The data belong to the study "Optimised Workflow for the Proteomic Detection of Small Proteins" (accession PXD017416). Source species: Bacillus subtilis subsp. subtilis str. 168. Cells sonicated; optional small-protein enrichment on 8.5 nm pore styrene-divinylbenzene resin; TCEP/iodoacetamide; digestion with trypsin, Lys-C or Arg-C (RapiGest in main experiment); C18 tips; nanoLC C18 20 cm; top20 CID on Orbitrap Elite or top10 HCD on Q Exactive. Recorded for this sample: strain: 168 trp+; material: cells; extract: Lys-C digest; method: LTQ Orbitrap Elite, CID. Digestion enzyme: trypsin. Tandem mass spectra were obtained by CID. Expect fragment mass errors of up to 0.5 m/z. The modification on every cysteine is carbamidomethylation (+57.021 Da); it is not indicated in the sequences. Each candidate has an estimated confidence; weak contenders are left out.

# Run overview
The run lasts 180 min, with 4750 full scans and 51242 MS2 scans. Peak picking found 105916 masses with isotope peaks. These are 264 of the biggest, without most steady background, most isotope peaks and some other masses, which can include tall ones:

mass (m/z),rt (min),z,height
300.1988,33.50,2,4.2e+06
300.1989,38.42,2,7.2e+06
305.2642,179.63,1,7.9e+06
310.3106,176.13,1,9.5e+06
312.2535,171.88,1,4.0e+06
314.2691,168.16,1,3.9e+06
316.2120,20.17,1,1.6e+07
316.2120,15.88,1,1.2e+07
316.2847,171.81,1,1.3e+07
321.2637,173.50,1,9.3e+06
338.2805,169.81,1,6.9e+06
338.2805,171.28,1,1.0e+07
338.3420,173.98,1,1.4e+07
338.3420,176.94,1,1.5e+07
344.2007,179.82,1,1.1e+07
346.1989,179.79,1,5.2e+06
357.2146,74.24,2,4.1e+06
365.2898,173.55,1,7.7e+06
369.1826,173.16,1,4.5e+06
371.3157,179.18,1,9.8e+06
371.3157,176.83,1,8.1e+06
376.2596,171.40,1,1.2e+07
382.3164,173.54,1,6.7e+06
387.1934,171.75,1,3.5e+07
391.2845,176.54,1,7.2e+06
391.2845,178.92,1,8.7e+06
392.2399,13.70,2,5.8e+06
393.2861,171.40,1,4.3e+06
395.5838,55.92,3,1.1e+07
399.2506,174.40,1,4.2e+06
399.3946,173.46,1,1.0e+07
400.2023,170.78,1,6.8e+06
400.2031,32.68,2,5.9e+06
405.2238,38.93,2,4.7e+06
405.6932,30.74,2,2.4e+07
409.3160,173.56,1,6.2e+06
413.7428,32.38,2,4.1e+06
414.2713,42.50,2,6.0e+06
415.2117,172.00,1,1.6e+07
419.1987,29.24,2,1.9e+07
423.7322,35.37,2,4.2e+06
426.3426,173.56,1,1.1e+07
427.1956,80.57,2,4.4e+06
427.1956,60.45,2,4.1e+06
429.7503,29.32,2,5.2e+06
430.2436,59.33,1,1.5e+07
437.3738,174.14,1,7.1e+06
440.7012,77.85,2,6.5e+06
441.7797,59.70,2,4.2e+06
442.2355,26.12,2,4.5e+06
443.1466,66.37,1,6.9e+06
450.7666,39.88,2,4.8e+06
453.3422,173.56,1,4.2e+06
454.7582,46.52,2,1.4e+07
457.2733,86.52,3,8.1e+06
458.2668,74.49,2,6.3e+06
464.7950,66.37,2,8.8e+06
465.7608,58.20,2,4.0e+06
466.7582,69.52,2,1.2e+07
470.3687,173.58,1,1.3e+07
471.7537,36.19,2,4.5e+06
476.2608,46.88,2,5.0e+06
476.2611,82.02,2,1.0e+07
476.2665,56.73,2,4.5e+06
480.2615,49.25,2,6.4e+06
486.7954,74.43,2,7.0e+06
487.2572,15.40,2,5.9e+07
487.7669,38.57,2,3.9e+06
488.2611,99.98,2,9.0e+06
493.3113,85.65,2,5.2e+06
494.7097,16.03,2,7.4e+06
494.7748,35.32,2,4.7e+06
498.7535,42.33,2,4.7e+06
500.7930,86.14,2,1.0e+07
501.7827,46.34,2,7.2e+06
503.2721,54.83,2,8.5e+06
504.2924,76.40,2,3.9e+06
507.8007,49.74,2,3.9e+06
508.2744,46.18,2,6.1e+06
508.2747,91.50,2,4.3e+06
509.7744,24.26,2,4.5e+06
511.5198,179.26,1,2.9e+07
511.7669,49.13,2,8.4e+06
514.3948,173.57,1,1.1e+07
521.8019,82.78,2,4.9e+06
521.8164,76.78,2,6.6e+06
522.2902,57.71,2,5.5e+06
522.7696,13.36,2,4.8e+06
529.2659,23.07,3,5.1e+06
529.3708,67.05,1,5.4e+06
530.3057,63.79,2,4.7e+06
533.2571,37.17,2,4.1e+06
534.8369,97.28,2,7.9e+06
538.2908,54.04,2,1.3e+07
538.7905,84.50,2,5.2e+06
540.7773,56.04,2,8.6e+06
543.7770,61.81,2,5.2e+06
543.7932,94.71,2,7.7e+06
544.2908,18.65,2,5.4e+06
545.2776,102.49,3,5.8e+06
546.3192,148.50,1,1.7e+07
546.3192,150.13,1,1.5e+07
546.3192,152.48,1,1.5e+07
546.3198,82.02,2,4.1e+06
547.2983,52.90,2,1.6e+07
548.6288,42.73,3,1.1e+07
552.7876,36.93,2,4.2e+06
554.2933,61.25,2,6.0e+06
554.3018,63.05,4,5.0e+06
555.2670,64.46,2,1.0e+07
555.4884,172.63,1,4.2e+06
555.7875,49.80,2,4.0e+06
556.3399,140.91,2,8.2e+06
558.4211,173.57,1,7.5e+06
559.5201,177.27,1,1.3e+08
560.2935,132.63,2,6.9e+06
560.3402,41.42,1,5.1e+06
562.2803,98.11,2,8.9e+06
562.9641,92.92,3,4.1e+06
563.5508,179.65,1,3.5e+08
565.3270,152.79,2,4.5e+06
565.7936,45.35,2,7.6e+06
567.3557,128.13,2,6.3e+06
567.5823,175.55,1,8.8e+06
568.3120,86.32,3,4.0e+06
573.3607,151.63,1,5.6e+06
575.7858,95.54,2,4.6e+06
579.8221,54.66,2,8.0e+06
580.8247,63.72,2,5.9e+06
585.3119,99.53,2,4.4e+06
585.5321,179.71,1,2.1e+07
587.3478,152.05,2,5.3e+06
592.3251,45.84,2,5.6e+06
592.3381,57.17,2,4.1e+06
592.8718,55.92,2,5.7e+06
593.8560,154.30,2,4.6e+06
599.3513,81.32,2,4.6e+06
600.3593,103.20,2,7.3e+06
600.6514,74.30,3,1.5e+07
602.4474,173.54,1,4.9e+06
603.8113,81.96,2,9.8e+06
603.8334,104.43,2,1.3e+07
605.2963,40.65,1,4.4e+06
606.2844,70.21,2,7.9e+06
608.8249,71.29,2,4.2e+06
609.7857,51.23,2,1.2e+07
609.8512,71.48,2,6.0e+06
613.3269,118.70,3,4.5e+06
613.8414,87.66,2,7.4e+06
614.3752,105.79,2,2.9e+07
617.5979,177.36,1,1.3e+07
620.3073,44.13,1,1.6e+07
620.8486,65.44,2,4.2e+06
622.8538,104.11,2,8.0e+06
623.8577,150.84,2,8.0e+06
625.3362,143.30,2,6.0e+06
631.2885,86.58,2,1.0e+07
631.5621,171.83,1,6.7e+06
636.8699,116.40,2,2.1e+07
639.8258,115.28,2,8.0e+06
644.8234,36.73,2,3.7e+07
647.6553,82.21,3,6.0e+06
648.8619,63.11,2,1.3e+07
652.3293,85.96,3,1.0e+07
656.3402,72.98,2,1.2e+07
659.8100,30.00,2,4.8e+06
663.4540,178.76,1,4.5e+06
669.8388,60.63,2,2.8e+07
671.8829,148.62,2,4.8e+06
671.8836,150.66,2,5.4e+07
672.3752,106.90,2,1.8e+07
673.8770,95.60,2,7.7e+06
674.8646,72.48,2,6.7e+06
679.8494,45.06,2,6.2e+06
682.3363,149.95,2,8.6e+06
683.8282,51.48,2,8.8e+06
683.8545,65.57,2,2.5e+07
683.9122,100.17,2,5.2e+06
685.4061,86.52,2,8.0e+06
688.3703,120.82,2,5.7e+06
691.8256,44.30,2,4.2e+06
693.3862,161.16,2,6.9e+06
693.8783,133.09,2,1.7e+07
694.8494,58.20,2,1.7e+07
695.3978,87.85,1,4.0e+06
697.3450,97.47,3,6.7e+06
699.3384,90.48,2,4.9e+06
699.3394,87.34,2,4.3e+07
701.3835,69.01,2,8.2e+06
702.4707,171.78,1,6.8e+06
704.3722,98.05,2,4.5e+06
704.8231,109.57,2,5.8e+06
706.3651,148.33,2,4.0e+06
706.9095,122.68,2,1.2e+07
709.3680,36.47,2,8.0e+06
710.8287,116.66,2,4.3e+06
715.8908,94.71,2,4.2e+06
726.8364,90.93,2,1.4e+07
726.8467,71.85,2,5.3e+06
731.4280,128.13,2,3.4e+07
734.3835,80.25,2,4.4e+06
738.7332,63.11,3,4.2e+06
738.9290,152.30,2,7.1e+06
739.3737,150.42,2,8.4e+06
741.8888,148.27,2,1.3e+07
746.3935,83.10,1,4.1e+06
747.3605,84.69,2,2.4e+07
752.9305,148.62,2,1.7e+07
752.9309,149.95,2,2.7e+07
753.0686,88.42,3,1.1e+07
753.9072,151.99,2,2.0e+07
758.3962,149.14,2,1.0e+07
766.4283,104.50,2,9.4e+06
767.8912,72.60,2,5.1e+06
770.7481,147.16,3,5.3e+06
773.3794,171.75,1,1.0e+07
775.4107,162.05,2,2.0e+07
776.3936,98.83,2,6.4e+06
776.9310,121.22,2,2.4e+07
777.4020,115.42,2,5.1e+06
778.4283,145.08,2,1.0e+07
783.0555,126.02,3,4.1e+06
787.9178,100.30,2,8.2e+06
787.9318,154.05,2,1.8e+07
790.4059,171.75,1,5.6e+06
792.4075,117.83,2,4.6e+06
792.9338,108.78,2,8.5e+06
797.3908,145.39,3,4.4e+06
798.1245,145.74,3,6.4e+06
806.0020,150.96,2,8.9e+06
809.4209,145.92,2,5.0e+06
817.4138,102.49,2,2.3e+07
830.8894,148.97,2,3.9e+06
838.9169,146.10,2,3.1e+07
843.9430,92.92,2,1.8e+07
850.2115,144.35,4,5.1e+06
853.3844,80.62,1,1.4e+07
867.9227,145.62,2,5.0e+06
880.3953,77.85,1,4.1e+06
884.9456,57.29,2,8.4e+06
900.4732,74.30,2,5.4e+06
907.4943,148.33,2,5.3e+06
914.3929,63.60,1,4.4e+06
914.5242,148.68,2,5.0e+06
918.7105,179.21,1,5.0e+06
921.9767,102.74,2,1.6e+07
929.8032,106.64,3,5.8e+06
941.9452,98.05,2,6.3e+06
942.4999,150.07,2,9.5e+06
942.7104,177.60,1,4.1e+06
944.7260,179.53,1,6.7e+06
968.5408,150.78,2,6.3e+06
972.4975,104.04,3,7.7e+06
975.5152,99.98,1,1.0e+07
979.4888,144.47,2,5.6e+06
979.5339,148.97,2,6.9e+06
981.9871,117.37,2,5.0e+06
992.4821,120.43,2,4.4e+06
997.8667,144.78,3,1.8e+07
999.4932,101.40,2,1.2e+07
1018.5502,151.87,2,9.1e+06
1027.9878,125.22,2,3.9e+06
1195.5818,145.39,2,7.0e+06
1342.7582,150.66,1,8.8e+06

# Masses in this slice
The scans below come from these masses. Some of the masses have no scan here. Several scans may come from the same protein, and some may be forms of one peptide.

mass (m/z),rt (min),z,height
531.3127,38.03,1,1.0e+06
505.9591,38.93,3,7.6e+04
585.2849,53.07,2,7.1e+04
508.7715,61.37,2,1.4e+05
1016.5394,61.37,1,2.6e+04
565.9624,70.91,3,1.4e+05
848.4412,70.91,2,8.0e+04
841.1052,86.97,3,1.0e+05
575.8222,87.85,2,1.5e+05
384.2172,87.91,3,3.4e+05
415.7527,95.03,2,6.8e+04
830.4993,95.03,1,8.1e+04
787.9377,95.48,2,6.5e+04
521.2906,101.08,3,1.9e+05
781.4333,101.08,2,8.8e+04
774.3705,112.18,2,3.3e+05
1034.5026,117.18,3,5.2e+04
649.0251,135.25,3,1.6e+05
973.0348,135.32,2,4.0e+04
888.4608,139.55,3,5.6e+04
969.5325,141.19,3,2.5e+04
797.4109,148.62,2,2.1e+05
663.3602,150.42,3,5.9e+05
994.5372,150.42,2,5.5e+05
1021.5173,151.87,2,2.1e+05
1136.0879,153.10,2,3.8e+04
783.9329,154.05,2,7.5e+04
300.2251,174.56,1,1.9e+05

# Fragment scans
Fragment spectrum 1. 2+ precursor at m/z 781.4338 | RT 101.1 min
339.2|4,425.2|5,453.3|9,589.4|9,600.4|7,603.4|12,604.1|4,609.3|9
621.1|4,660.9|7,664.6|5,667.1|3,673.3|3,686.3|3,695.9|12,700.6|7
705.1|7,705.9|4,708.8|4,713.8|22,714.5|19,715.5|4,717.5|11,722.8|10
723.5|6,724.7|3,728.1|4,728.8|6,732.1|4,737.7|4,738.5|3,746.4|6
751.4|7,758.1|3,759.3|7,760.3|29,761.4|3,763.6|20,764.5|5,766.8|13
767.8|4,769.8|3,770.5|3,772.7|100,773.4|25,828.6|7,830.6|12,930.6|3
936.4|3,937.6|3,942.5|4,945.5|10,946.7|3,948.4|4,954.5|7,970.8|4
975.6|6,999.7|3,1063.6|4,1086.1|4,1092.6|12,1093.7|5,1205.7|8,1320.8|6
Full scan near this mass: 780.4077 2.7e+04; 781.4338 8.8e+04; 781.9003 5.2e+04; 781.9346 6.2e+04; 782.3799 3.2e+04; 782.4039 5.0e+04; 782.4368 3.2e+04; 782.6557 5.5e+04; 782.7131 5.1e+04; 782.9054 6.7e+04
Call: QIDIFDIKRESVV
Match probability: 99%
From: Immunity protein YqcF (yqcF, P45941)
Peak assignments: 772.7 -> parent-18^2, 773.4 -> parent-17^2, 830.6 -> y7, 1092.6 -> y9, 603.4 -> y10^2, 717.5 -> y6, 945.5 -> y8, 722.8 -> b12^2, 589.4 -> y5, 453.3 -> b4-17, 1205.7 -> y10, 600.4 -> b5-17, 660.9 -> y11^2, 1320.8 -> y11, 1093.7 -> y9+i, 339.2 -> b3-18, 946.7 -> y8+i

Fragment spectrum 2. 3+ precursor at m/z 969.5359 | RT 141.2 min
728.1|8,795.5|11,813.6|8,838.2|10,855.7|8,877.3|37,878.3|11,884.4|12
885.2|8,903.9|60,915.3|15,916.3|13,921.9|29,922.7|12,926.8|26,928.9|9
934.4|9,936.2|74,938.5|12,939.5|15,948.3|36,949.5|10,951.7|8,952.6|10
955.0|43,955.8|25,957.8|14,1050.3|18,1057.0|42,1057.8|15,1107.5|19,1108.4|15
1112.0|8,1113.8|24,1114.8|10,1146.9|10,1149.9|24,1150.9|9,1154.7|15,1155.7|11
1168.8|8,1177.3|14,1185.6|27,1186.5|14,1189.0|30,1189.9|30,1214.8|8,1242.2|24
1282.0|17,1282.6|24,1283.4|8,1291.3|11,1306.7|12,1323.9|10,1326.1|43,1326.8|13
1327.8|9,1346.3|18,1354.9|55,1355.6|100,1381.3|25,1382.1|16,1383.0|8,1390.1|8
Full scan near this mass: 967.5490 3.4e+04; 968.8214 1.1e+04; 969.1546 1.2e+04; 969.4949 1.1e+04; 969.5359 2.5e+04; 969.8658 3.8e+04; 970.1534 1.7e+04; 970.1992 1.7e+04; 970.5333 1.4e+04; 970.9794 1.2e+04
Call: TPDKSMVAQVEHTIVITKDEPIILTK
Match probability: 45%
Next best: TPPELAADIMDRGIVLTGGGALLRNLDK (confidence 15%)
Peak assignments under the best match: 936.2 -> y25^3, 903.9 -> y24^3, 1354.9 -> y24^2, 1306.7 -> b12-17, 795.5 -> y7-18, 813.6 -> y7, 1112.0 -> b20^2

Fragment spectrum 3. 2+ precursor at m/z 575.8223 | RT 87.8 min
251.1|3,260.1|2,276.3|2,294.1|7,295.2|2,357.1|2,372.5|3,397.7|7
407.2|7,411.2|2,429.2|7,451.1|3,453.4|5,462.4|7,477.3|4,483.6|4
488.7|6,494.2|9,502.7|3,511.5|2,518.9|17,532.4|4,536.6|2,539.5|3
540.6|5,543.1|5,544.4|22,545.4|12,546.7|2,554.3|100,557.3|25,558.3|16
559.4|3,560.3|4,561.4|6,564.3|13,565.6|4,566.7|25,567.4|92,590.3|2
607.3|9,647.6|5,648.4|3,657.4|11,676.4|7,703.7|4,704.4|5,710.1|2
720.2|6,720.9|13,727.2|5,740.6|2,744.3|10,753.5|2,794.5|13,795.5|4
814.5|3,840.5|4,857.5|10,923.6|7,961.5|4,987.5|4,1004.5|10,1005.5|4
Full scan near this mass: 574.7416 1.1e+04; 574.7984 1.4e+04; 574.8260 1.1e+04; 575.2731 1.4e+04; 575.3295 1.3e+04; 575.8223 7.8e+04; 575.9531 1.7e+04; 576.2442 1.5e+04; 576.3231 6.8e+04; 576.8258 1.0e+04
Call: [+43.0058]-ALEHIHLFK
Match probability: 85%
From: Cell shape-determining protein MreB (mreB, Q01465)
Peak assignments: 566.7 -> parent-18^2, 544.4 -> y4, 518.9 -> y8^2, 794.5 -> y6, 657.4 -> y5, 1004.5 -> b8, 857.5 -> b7, 744.3 -> b6, 607.3 -> b5, 494.2 -> b4, 407.2 -> y3, 294.1 -> y2, 923.6 -> y7, 795.5 -> y6+i, 1005.5 -> b8+i, 276.3 -> y2-18, 357.1 -> b3

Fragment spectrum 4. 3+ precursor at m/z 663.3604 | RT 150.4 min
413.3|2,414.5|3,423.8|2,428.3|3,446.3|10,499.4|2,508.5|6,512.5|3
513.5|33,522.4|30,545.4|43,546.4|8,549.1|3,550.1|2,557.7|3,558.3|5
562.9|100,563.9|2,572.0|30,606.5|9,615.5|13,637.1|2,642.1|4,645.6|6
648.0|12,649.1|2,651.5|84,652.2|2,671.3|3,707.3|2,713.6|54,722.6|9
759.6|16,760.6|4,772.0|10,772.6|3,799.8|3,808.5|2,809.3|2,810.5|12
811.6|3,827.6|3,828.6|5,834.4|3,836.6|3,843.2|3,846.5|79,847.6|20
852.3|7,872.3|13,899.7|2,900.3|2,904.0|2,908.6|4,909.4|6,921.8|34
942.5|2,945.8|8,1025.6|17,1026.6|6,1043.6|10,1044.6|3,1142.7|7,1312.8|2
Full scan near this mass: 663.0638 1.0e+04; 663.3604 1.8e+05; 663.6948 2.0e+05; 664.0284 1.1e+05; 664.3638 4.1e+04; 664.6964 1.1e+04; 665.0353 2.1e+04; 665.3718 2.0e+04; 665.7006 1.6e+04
Call: [+43.0058]-EISNALRDTVSTIVEAVK
Match probability: 85%
From: Cell shape-determining protein MreB (mreB, Q01465)
Peak assignments: 562.9 -> b10-18^2, 846.5 -> y8, 713.6 -> b13-18^2, 545.4 -> y5, 921.8 -> b17^2, 513.5 -> b9-18^2, 522.4 -> b9^2, 572.0 -> b10^2, 847.6 -> y8+i, 1025.6 -> b9-18, 759.6 -> y7, 872.3 -> b16^2, 615.5 -> b11^2, 810.5 -> b7-17, 772.0 -> b14^2, 446.3 -> y4, 1043.6 -> b9, 606.5 -> b11-18^2 or y17^3, 722.6 -> b13^2, 546.4 -> y5+i, 1142.7 -> b10, 1026.6 -> b9-18+i, 558.3 -> b5, 760.6 -> y7+i, 908.6 -> y17^2, 811.6 -> b7-17+i, 1044.6 -> b9+i, 836.6 -> b15^2, 428.3 -> y4-18, 671.3 -> b6, 942.5 -> b8, 423.8 -> y8^2, 808.5 -> y15^2

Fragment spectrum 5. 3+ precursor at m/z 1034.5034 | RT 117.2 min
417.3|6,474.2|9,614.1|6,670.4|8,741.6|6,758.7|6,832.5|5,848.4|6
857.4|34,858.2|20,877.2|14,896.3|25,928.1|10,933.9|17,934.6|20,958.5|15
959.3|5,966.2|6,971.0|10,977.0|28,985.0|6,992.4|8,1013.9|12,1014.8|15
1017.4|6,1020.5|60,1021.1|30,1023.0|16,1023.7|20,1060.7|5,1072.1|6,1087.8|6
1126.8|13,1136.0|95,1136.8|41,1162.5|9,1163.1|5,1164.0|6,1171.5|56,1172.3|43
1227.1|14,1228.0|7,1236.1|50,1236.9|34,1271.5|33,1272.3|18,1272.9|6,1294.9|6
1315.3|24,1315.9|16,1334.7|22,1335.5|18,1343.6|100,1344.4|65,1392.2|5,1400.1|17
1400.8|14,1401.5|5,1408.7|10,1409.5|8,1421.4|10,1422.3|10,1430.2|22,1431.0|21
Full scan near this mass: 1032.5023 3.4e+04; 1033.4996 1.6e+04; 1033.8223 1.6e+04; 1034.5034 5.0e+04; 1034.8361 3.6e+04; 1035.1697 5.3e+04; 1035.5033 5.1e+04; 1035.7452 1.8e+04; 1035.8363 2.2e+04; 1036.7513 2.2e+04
Call: [+43.0058]-MEIGSAEAPEESDNMEIRGRDLLTGLPK
Match probability: 35%
From: Cell shape-determining protein MreB (mreB, Q01465), if the peptide is right
Peak assignments: 1343.6 -> y25^2, 1136.0 -> y20^2, 1171.5 -> y21^2, 1236.1 -> y22^2, 857.4 -> y15^2, 1271.5 -> y23^2, 1400.1 -> y26^2, 1023.0 -> y18^2, 1126.8 -> y20-18^2, 474.2 -> b4, 741.6 -> y7, 417.3 -> b3, 832.5 -> b8

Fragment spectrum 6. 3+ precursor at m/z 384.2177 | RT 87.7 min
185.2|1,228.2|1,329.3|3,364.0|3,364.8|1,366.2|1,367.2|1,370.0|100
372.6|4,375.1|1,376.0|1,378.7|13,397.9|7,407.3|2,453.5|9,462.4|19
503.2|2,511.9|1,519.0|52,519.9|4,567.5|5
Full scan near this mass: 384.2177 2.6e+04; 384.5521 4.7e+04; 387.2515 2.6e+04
Call: [+43.0058]-ALEHIHLFK
Match probability: 85%
From: Cell shape-determining protein MreB (mreB, Q01465)
Peak assignments: 519.0 -> y8^2, 462.4 -> y7^2, 378.7 -> parent-18^3, 453.5 -> y7-18^2, 397.9 -> y6^2, 372.6 -> b6^2, 407.3 -> y3

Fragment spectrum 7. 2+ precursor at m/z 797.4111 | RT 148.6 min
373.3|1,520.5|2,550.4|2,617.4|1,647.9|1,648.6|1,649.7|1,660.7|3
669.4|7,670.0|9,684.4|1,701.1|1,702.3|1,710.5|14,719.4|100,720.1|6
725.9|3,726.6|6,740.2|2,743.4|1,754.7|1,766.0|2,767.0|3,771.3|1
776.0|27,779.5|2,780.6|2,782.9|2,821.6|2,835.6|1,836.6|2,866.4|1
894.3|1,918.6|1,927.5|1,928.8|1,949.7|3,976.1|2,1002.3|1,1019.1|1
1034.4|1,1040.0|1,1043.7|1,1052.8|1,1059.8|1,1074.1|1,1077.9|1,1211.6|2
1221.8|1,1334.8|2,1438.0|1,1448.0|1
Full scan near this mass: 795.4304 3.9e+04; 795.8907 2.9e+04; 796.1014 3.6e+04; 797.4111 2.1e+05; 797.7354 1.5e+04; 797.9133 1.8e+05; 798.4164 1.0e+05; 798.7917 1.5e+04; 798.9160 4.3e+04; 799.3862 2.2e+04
Call: [+43.0058]-LPEDFQTAEFLLK
Match probability: 90%
From: Acetyl-coenzyme A carboxylase carboxyl transferase subunit beta (accD, C0SP93)
Peak assignments: 719.4 -> y12^2, 710.5 -> y12-18^2, 949.7 -> y8, 520.5 -> y4

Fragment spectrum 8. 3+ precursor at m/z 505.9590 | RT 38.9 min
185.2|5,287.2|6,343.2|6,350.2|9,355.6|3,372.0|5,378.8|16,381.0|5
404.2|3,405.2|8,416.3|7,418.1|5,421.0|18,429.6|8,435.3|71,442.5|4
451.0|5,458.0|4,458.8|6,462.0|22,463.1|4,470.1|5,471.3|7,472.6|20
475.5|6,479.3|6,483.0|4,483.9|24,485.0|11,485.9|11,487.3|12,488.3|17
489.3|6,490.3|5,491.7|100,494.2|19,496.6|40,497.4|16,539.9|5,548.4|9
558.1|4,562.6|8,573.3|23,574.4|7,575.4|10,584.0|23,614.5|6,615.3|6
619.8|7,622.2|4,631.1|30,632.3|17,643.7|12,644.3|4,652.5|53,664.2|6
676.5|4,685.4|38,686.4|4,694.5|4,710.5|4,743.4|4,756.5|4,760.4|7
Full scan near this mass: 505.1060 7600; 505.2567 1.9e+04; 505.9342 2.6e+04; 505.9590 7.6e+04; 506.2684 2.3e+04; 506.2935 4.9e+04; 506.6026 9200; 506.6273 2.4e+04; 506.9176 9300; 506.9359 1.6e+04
Call: no peptide assigned

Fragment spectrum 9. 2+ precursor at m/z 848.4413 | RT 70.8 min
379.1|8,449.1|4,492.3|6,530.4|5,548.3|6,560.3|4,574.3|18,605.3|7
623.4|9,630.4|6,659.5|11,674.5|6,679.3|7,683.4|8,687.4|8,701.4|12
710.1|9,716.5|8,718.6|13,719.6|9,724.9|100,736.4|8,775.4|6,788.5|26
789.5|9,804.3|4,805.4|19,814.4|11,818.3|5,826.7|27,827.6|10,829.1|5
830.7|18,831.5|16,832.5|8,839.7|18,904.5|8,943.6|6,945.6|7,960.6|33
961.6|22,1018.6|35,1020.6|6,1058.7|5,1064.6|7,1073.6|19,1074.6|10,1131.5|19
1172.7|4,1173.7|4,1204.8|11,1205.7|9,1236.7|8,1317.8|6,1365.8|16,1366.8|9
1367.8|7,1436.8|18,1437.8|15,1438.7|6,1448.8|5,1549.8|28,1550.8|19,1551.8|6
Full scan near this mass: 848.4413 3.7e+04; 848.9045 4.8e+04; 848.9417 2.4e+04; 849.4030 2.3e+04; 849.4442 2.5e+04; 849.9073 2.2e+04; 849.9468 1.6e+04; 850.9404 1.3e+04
Call: TYNLMIGDRTAEAIK
Match probability: 99%
From: Cell shape-determining protein MreB (mreB, Q01465)
Peak assignments: 960.6 -> y9, 1549.8 -> b14, 788.5 -> y7, 961.6 -> y9+i, 1073.6 -> y10, 1550.8 -> b14+i, 839.7 -> parent-18^2, 1436.8 -> b13, 1365.8 -> b12, 1437.8 -> b13+i, 718.6 -> b6-18, 1204.8 -> y11, 659.5 -> y12^2, 1074.6 -> y10+i, 623.4 -> b5, 1366.8 -> b12+i, 1205.7 -> y11+i, 789.5 -> y7+i, 736.4 -> b6, 716.5 -> y13^2, 683.4 -> b12^2, 379.1 -> b3, 1236.7 -> b11, 605.3 -> b5-18, 1064.6 -> b9, 943.6 -> y9-17, 492.3 -> b4, 1317.8 -> y12, 775.4 -> b7-18

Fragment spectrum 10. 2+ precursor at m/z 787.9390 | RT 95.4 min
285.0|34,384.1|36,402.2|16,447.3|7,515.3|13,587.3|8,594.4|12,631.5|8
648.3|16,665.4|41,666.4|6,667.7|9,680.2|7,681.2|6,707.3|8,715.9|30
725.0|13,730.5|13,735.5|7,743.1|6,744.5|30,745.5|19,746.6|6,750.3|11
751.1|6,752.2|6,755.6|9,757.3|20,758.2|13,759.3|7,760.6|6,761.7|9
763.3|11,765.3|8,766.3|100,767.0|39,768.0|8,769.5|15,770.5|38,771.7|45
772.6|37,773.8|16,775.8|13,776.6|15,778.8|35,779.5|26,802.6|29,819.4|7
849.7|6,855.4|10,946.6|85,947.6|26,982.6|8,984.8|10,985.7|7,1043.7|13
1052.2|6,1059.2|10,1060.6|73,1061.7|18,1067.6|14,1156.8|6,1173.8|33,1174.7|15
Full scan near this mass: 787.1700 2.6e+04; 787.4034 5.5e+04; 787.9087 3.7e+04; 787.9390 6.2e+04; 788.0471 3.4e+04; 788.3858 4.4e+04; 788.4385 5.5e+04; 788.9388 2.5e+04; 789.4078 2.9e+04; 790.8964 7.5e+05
Call: [+43.0058]-TASVINPAIAFGRSK
Match probability: 90%
From: PTS system fructose-specific EIIABC component (fruA, P71012)
Peak assignments: 946.6 -> y9, 1060.6 -> y10, 665.4 -> y6, 384.1 -> b4-18, 1173.8 -> y11, 715.9 -> y14^2, 947.6 -> y9+i, 1061.7 -> y10+i, 648.3 -> y6-17, 402.2 -> b4, 769.5 -> a8, 1174.7 -> y11+i, 515.3 -> b5, 1043.7 -> y10-17, 594.4 -> y5, 587.3 -> y11^2, 447.3 -> y4, 1156.8 -> y11-17, 666.4 -> y6+i, 849.7 -> y8

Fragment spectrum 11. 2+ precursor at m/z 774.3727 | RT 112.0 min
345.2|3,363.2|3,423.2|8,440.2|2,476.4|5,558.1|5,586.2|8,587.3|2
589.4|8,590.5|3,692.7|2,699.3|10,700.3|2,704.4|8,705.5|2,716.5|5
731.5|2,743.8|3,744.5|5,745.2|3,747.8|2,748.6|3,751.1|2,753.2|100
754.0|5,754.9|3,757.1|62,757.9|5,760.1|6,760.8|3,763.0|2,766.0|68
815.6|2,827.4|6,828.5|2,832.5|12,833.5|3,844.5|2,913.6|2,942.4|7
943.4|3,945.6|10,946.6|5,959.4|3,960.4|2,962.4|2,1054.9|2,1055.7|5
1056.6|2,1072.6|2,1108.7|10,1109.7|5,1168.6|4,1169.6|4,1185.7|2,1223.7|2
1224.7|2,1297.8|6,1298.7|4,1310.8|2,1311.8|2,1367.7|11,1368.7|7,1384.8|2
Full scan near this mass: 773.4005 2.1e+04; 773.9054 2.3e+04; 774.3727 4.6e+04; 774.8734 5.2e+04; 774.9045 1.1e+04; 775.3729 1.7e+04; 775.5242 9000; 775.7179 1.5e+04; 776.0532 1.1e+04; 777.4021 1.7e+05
Call: [+43.0058]-HGSDYLQDLLESK
Match probability: 85%
From: Immunity protein YqcF (yqcF, P45941)
Peak assignments: 832.5 -> y7, 1367.7 -> y12, 945.6 -> y8, 1108.7 -> y9, 423.2 -> b4-17 or b7^2, 704.4 -> y6, 589.4 -> y5, 942.4 -> b8-17, 1368.7 -> y12+i, 827.4 -> b7-17, 1109.7 -> y9+i, 946.6 -> y8+i, 476.4 -> y4, 716.5 -> b6, 1168.6 -> b10-17, 590.5 -> y5+i, 959.4 -> b8, 363.2 -> y3, 345.2 -> y3-18, 833.5 -> y7+i, 943.4 -> b8-17+i, 705.5 -> y6+i, 1223.7 -> y10, 828.5 -> b7-17+i, 1072.6 -> b9, 1185.7 -> b10, 844.5 -> b7, 960.4 -> b8+i

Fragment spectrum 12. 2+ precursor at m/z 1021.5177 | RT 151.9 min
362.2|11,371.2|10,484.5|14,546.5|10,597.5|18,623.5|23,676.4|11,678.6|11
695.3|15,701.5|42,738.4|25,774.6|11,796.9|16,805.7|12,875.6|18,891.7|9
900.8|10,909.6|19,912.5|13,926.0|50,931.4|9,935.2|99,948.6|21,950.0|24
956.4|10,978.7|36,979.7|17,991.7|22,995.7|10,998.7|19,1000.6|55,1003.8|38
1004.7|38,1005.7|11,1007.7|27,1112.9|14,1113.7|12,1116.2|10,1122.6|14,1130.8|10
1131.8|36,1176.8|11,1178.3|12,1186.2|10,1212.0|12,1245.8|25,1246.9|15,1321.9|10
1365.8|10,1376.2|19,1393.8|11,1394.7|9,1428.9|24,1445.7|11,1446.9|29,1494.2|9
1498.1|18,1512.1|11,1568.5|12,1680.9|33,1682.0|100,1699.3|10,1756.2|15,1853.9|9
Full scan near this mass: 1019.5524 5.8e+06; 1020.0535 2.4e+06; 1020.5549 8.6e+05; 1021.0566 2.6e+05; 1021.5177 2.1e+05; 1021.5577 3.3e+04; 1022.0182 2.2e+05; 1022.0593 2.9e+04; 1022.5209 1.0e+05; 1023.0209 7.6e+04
Call: [+43.0058]-MPVLIAEDPLDCVAIGTGK
Match probability: 85%
From: Cell shape-determining protein MreB (mreB, Q01465)
Peak assignments: 1680.9 -> b15, 1245.8 -> y12, 623.5 -> y12^2, 991.7 -> b9-18, 597.5 -> b5, 1246.9 -> y12+i, 484.5 -> b4, 1122.6 -> b10, 912.5 -> b8, 805.7 -> y8, 362.2 -> y4, 1445.7 -> y14, 546.5 -> y6, 371.2 -> b3, 1130.8 -> y11

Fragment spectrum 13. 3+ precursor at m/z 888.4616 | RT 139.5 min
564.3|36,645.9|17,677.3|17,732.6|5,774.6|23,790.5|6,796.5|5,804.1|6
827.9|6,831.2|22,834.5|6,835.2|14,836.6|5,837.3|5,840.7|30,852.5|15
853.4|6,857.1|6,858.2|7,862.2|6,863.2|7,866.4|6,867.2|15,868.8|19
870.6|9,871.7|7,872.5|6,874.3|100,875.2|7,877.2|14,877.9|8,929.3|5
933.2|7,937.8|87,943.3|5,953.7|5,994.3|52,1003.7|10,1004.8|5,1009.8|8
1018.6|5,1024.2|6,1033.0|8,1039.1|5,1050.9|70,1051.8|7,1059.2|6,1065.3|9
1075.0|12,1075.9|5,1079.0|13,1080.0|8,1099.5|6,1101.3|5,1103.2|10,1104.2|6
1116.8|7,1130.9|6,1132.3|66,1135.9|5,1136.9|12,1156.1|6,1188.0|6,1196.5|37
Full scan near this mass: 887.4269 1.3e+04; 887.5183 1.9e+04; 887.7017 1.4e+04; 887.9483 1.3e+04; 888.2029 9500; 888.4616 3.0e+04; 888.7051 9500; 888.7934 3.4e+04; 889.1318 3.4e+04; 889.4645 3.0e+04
Call: [+43.0058]-TQQYLLNVLEQYPQDRIEIEK
Match probability: 35%
From: N-acetyldiaminopimelate deacetylase (ykuR, O34916), if the peptide is right
Peak assignments: 937.8 -> y15^2, 1050.9 -> y17^2, 1132.3 -> y18^2, 994.3 -> y16^2, 1196.5 -> y19^2, 564.3 -> b4, 840.7 -> y20^3, 774.6 -> y12^2, 831.2 -> y13^2, 677.3 -> b5, 645.9 -> y10^2, 1003.7 -> b8, 1116.8 -> b9, 790.5 -> b6, 1004.8 -> b8+i

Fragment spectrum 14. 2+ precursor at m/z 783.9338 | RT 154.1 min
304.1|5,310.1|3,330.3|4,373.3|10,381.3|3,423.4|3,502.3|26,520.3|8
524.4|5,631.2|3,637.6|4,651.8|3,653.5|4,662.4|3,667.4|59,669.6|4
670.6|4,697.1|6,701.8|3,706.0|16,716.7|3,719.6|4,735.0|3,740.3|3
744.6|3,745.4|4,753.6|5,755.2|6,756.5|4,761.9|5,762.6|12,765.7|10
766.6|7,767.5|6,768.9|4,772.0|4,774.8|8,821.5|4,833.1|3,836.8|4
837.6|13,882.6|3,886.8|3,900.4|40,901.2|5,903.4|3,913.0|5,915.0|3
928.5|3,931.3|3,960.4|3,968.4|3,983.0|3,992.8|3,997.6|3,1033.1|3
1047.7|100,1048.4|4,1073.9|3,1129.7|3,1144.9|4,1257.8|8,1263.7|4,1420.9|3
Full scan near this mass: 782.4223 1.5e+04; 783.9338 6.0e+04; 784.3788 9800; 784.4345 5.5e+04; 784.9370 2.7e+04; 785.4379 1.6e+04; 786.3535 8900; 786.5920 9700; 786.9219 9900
Call: [+43.0058]-LFSEPLGIPFIYK
Match probability: 90%
From: Probable phosphatase YqeG (yqeG, P54452)
Peak assignments: 1047.7 -> y9, 667.4 -> y5, 900.4 -> b8, 502.3 -> b4-18, 706.0 -> y12^2, 837.6 -> y7, 373.3 -> b3-18, 774.8 -> parent-18^2, 1257.8 -> b11, 520.3 -> b4, 304.1 -> b2, 524.4 -> y9^2, 901.2 -> b8+i, 1263.7 -> y11, 423.4 -> y3, 882.6 -> b8-18, 1420.9 -> b12, 310.1 -> y2, 997.6 -> b9

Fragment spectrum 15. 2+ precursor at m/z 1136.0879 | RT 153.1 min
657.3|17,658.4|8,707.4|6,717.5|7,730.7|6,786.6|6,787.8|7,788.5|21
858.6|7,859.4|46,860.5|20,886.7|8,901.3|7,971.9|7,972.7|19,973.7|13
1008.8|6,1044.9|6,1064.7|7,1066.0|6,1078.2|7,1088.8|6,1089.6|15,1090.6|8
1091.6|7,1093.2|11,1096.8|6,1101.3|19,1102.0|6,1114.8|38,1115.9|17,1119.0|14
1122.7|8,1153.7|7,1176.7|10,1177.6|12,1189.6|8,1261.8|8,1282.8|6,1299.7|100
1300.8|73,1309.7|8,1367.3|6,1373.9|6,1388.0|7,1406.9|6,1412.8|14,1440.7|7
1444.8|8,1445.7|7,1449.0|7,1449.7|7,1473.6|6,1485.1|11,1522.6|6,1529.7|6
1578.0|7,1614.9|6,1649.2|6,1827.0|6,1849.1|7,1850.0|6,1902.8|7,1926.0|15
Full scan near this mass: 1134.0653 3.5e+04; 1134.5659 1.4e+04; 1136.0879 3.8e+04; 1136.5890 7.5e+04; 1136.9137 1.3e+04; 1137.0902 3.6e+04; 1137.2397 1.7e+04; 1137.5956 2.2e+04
Call: [+43.0058]-NVTWLMALPISEGELQVAEK
Match probability: 40%
From: Immunity protein YqcF (yqcF, P45941), if the peptide is right
Peak assignments: 1299.7 -> y12, 1300.8 -> y12+i, 859.4 -> b7, 788.5 -> b6, 860.5 -> b7+i, 972.7 -> b8, 657.3 -> b5, 1089.6 -> y10, 1412.8 -> y13, 973.7 -> b8+i, 1090.6 -> y10+i, 658.4 -> b5+i, 1614.9 -> y15, 1282.8 -> y12-17

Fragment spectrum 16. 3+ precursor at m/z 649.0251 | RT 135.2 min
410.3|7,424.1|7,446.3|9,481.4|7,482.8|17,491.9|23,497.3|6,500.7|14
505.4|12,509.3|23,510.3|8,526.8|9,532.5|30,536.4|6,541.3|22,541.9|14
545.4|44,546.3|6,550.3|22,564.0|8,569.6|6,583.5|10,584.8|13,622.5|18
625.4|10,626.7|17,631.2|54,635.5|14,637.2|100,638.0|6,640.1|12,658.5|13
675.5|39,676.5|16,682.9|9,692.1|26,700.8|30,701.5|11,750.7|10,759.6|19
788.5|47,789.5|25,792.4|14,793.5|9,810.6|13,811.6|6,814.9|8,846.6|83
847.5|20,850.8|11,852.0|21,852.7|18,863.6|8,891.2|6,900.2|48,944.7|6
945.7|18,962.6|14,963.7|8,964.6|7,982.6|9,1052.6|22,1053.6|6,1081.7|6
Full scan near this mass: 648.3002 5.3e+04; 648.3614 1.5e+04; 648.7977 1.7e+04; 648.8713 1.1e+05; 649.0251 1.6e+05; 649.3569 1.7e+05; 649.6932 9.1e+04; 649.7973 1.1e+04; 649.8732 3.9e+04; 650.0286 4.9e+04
Compared with scan 4, this peptide measures about 43.01 Da lighter. Recurring here: that scan's y4, y5, y7, y8 and y8^2. Moved by the same mass, divided by the ion's charge: that scan's b10^2 to 550.3, b13^2 to 700.8, b14^2 to 750.7, b15^2 to 814.9, b16^2 to 850.8.
Call: EISNALRDTVSTIVEAVK
Match probability: 99%
From: Cell shape-determining protein MreB (mreB, Q01465)
Peak assignments: 846.6 -> y8, 900.2 -> b17^2, 545.4 -> y5, 700.8 -> b13^2, 692.1 -> b13-18^2, 550.3 -> b10^2, 852.0 -> y16^2, 847.5 -> y8+i, 759.6 -> y7, 945.7 -> y9, 635.5 -> b12-18^2, 658.5 -> y6, 850.8 -> b16^2, 750.7 -> b14^2, 982.6 -> b9-18, 446.3 -> y4, 814.9 -> b15^2, 424.1 -> y8^2, 891.2 -> b17-18^2, 497.3 -> b5-18, 1081.7 -> b10-18, 546.3 -> y5+i

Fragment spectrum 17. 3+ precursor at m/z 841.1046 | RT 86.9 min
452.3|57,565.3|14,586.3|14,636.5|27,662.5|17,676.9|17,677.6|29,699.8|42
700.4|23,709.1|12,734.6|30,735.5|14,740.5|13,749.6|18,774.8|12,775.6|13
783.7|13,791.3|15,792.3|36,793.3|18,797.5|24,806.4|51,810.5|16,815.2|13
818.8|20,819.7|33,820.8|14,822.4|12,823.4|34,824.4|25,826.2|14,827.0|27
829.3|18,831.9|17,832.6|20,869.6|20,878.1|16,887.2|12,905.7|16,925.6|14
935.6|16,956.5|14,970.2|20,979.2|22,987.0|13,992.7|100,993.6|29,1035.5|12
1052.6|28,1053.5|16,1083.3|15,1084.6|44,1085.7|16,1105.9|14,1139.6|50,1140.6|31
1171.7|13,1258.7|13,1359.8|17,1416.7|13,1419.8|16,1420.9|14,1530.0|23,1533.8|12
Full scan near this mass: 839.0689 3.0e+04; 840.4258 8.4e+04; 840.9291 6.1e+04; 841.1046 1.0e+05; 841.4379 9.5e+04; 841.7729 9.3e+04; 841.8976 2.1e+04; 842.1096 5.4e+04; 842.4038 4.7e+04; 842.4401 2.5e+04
Call: [+43.0058]-EAILNRESQSSTGIGEGIAIPHAK
Match probability: 85%
From: PTS system fructose-specific EIIABC component (fruA, P71012)
Peak assignments: 992.7 -> y10, 452.3 -> y4, 806.4 -> y8, 1139.6 -> y22^2, 1084.6 -> b9, 699.8 -> b13-18^2, 993.6 -> y10+i, 827.0 -> y17^2, 636.5 -> y6, 1530.0 -> b14, 979.2 -> b19^2, 869.6 -> b7, 749.6 -> y7, 1359.8 -> b12, 935.6 -> y9, 1085.7 -> b9+i, 878.1 -> b17-18^2, 1083.3 -> y21^2, 1105.9 -> y11, 586.3 -> b10^2, 956.5 -> b8, 565.3 -> y5, 1171.7 -> b10, 740.5 -> b6, 783.7 -> y16^2, 1258.7 -> b11, 1416.7 -> b13, 1035.5 -> b20^2, 709.1 -> b13^2, 887.2 -> b17^2

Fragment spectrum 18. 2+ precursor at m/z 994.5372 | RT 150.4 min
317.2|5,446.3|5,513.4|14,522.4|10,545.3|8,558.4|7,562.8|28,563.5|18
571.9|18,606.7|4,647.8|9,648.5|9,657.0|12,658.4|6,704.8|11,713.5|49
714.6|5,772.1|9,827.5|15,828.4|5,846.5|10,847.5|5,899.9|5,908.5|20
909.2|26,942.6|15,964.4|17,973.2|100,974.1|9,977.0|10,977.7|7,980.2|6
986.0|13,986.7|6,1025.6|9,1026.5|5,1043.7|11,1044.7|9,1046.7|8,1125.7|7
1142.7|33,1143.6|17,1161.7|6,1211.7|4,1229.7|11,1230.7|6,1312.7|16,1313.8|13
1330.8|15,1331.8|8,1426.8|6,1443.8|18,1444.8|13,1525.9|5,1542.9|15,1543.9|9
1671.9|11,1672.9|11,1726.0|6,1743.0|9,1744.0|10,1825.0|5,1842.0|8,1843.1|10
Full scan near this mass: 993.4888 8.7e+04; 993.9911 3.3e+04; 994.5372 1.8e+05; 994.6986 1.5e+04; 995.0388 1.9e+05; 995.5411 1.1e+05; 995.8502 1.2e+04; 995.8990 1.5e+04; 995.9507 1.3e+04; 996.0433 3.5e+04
Same neutral mass as scan 4, in a different charge state and at about the same time. The peaks in common include that scan's b9^2, b10, b10^2, b14^2, y4, y5, y8 and y17^2.
Call: [+43.0058]-EISNALRDTVSTIVEAVK
Match probability: 90%
From: Cell shape-determining protein MreB (mreB, Q01465)
Peak assignments: 713.5 -> b13-18^2, 1142.7 -> b10, 908.5 -> y17^2, 571.9 -> b10^2, 1443.8 -> b13, 1143.6 -> b10+i, 1312.7 -> b12-18, 942.6 -> b8, 827.5 -> b7, 1542.9 -> b14, 1330.8 -> b12, 1313.8 -> b12-18+i, 1444.8 -> b13+i, 1671.9 -> b15, 1043.7 -> b9, 1672.9 -> b15+i, 1229.7 -> b11, 522.4 -> b9^2, 846.5 -> y8, 1843.1 -> b17+i, 1744.0 -> b16+i, 1743.0 -> b16, 772.1 -> b14^2, 1543.9 -> b14+i, 1025.6 -> b9-18, 1044.7 -> b9+i, 1842.0 -> b17, 1046.7 -> y10, 545.3 -> y5, 1331.8 -> b12+i, 558.4 -> b5, 1125.7 -> b10-17, 1161.7 -> y11, 658.4 -> y6, 1230.7 -> b11+i, 1726.0 -> b16-17, 1426.8 -> b13-17, 446.3 -> y4, 847.5 -> y8+i, 828.4 -> b7+i, 317.2 -> y3, 1825.0 -> b17-17, 1525.9 -> b14-17, 1211.7 -> b11-18

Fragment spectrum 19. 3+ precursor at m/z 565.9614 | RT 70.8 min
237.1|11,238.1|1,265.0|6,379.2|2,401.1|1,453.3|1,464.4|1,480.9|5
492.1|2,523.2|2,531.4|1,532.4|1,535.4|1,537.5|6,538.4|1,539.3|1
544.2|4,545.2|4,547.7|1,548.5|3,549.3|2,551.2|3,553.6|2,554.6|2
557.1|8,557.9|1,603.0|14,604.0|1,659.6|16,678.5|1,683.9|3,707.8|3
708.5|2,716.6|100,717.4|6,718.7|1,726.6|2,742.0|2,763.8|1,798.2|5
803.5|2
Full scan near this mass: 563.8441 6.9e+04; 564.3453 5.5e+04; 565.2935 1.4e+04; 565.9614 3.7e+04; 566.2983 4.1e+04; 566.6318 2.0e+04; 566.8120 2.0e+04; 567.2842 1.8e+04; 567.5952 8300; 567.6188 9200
Same neutral mass as scan 9, in a different charge state and at about the same time. The peaks in common include scan 9's b4, y12^2 and y13^2.
Call: TYNLMIGDRTAEAIK
Match probability: 99%
From: Cell shape-determining protein MreB (mreB, Q01465)
Peak assignments: 716.6 -> y13^2, 659.6 -> y12^2, 603.0 -> y11^2, 237.1 -> a2, 537.5 -> y10^2, 265.0 -> b2, 798.2 -> y14^2, 480.9 -> y9^2, 492.1 -> b4

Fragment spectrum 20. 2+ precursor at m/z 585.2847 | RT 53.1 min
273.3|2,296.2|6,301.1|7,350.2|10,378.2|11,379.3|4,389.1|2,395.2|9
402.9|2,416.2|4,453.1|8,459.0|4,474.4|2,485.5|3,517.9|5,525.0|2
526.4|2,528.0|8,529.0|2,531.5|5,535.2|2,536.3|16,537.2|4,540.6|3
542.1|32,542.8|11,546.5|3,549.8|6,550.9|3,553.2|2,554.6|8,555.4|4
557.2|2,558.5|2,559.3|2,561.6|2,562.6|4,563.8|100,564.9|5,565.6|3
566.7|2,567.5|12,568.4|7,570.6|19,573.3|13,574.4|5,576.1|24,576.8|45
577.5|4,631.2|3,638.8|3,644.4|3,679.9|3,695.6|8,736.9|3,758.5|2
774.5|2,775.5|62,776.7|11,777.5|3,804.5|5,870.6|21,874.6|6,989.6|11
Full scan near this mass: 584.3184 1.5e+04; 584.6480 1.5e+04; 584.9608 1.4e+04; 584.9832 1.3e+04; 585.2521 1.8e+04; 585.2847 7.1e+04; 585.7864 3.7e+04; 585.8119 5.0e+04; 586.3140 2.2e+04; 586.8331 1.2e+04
Call: [+43.0058]-HDVPEGIMTK
Match probability: 90%
From: Acetyl-coenzyme A carboxylase carboxyl transferase subunit beta (accD, C0SP93)
Peak assignments: 775.5 -> y7, 989.6 -> y9, 378.2 -> b3-17, 776.7 -> y7+i, 395.2 -> b3, 874.6 -> y8, 296.2 -> b2, 758.5 -> y7-17

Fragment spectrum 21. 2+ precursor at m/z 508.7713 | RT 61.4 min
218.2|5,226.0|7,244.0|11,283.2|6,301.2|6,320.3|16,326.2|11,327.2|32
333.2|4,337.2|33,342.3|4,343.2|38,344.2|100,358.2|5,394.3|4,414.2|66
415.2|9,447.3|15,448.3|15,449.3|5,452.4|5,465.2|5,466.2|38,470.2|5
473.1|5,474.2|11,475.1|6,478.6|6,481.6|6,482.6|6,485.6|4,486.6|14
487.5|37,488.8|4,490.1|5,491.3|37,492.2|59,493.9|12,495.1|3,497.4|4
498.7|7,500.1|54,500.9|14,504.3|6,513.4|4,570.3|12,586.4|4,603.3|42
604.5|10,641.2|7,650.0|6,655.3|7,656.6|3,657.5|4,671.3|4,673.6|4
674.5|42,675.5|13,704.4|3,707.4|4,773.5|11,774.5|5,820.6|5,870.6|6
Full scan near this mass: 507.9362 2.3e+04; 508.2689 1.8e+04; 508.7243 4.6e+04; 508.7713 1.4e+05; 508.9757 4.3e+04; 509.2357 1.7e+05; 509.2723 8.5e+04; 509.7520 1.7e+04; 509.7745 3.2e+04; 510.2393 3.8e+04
Call: [+43.0058]-SIVAVGNDAK
Match probability: 85%
From: Cell shape-determining protein MreB (mreB, Q01465)
Peak assignments: 414.2 -> b4, 500.1 -> parent-18^2, 603.3 -> y6, 674.5 -> y7, 343.2 -> b3, 447.3 -> y4, 675.5 -> y7+i, 570.3 -> b6, 244.0 -> b2, 773.5 -> y8, 604.5 -> y6+i, 415.2 -> b4+i, 226.0 -> b2-18, 870.6 -> b9, 504.3 -> y5, 774.5 -> y8+i, 218.2 -> y2, 586.4 -> y6-17, 333.2 -> y3, 513.4 -> b5

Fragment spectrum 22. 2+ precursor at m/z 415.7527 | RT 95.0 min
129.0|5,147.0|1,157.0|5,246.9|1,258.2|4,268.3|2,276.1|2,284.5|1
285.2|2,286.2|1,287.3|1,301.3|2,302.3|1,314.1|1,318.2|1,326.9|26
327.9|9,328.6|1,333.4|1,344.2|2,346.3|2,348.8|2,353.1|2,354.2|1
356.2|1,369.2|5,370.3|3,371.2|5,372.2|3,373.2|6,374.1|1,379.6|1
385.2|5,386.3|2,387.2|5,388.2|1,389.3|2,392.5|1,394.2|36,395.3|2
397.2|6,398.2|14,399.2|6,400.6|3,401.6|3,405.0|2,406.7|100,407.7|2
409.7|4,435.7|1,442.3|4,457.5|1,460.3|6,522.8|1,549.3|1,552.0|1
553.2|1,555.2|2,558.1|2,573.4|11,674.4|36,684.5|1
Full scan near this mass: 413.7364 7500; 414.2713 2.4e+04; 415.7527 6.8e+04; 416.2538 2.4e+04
Call: [+43.0058]-ITLAIEK
Match probability: 85%
From: Acetyl-coenzyme A carboxylase carboxyl transferase subunit beta (accD, C0SP93)
Peak assignments: 406.7 -> parent-18^2, 674.4 -> y6, 573.4 -> y5, 460.3 -> y4, 157.0 -> b1, 276.1 -> y2, 353.1 -> b3-18, 389.3 -> y3

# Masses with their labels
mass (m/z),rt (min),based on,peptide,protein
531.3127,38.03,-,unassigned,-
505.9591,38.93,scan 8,unassigned,-
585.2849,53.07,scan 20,[+43.0058]-HDVPEGIMTK,accD
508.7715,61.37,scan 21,[+43.0058]-SIVAVGNDAK,mreB
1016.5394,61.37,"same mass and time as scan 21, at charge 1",[+43.0058]-SIVAVGNDAK,mreB
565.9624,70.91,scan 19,TYNLMIGDRTAEAIK,mreB
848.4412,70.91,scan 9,TYNLMIGDRTAEAIK,mreB
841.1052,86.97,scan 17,[+43.0058]-EAILNRESQSSTGIGEGIAIPHAK,fruA
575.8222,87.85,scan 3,[+43.0058]-ALEHIHLFK,mreB
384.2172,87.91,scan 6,[+43.0058]-ALEHIHLFK,mreB
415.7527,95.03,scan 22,[+43.0058]-ITLAIEK,accD
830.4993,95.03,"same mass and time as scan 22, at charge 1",[+43.0058]-ITLAIEK,accD
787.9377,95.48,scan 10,[+43.0058]-TASVINPAIAFGRSK,fruA
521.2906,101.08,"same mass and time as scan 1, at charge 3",QIDIFDIKRESVV,yqcF
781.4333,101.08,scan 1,QIDIFDIKRESVV,yqcF
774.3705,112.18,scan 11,[+43.0058]-HGSDYLQDLLESK,yqcF
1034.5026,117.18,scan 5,[+43.0058]-MEIGSAEAPEESDNMEIRGRDLLTGLPK (only a guess),"mreB, if the peptide is right"
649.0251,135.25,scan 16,EISNALRDTVSTIVEAVK,mreB
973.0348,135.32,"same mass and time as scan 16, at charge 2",EISNALRDTVSTIVEAVK,mreB
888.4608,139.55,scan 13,[+43.0058]-TQQYLLNVLEQYPQDRIEIEK (only a guess),"ykuR, if the peptide is right"
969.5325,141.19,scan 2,TPDKSMVAQVEHTIVITKDEPIILTK (only a guess),-
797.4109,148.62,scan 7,[+43.0058]-LPEDFQTAEFLLK,accD
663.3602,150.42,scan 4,[+43.0058]-EISNALRDTVSTIVEAVK,mreB
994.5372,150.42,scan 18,[+43.0058]-EISNALRDTVSTIVEAVK,mreB
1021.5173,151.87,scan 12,[+43.0058]-MPVLIAEDPLDCVAIGTGK,mreB
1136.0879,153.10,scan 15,[+43.0058]-NVTWLMALPISEGELQVAEK (only a guess),"yqcF, if the peptide is right"
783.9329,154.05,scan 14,[+43.0058]-LFSEPLGIPFIYK,yqeG
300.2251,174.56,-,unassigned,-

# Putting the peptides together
- Scans 1 and 11: 2 peptides of Immunity protein YqcF (yqcF, P45941). These scans cover residues 167-192 of its 192 residues. Scan 15 may belong here too.
- Scans 3, 4, 6, 9, 12, 16, 18, 19 and 21: 5 peptides of Cell shape-determining protein MreB (mreB, Q01465). These scans cover residues 43-52, 198-212, 248-265 and 306-333 of its 337 residues. Scan 5 may belong here too.
- Scans 7, 20 and 22: 3 peptides of Acetyl-coenzyme A carboxylase carboxyl transferase subunit beta (accD, C0SP93). These scans cover residues 22-31, 144-150 and 243-255 of its 290 residues.
- Scans 10 and 17: 2 peptides of PTS system fructose-specific EIIABC component (fruA, P71012). These scans cover residues 46-84 of its 635 residues.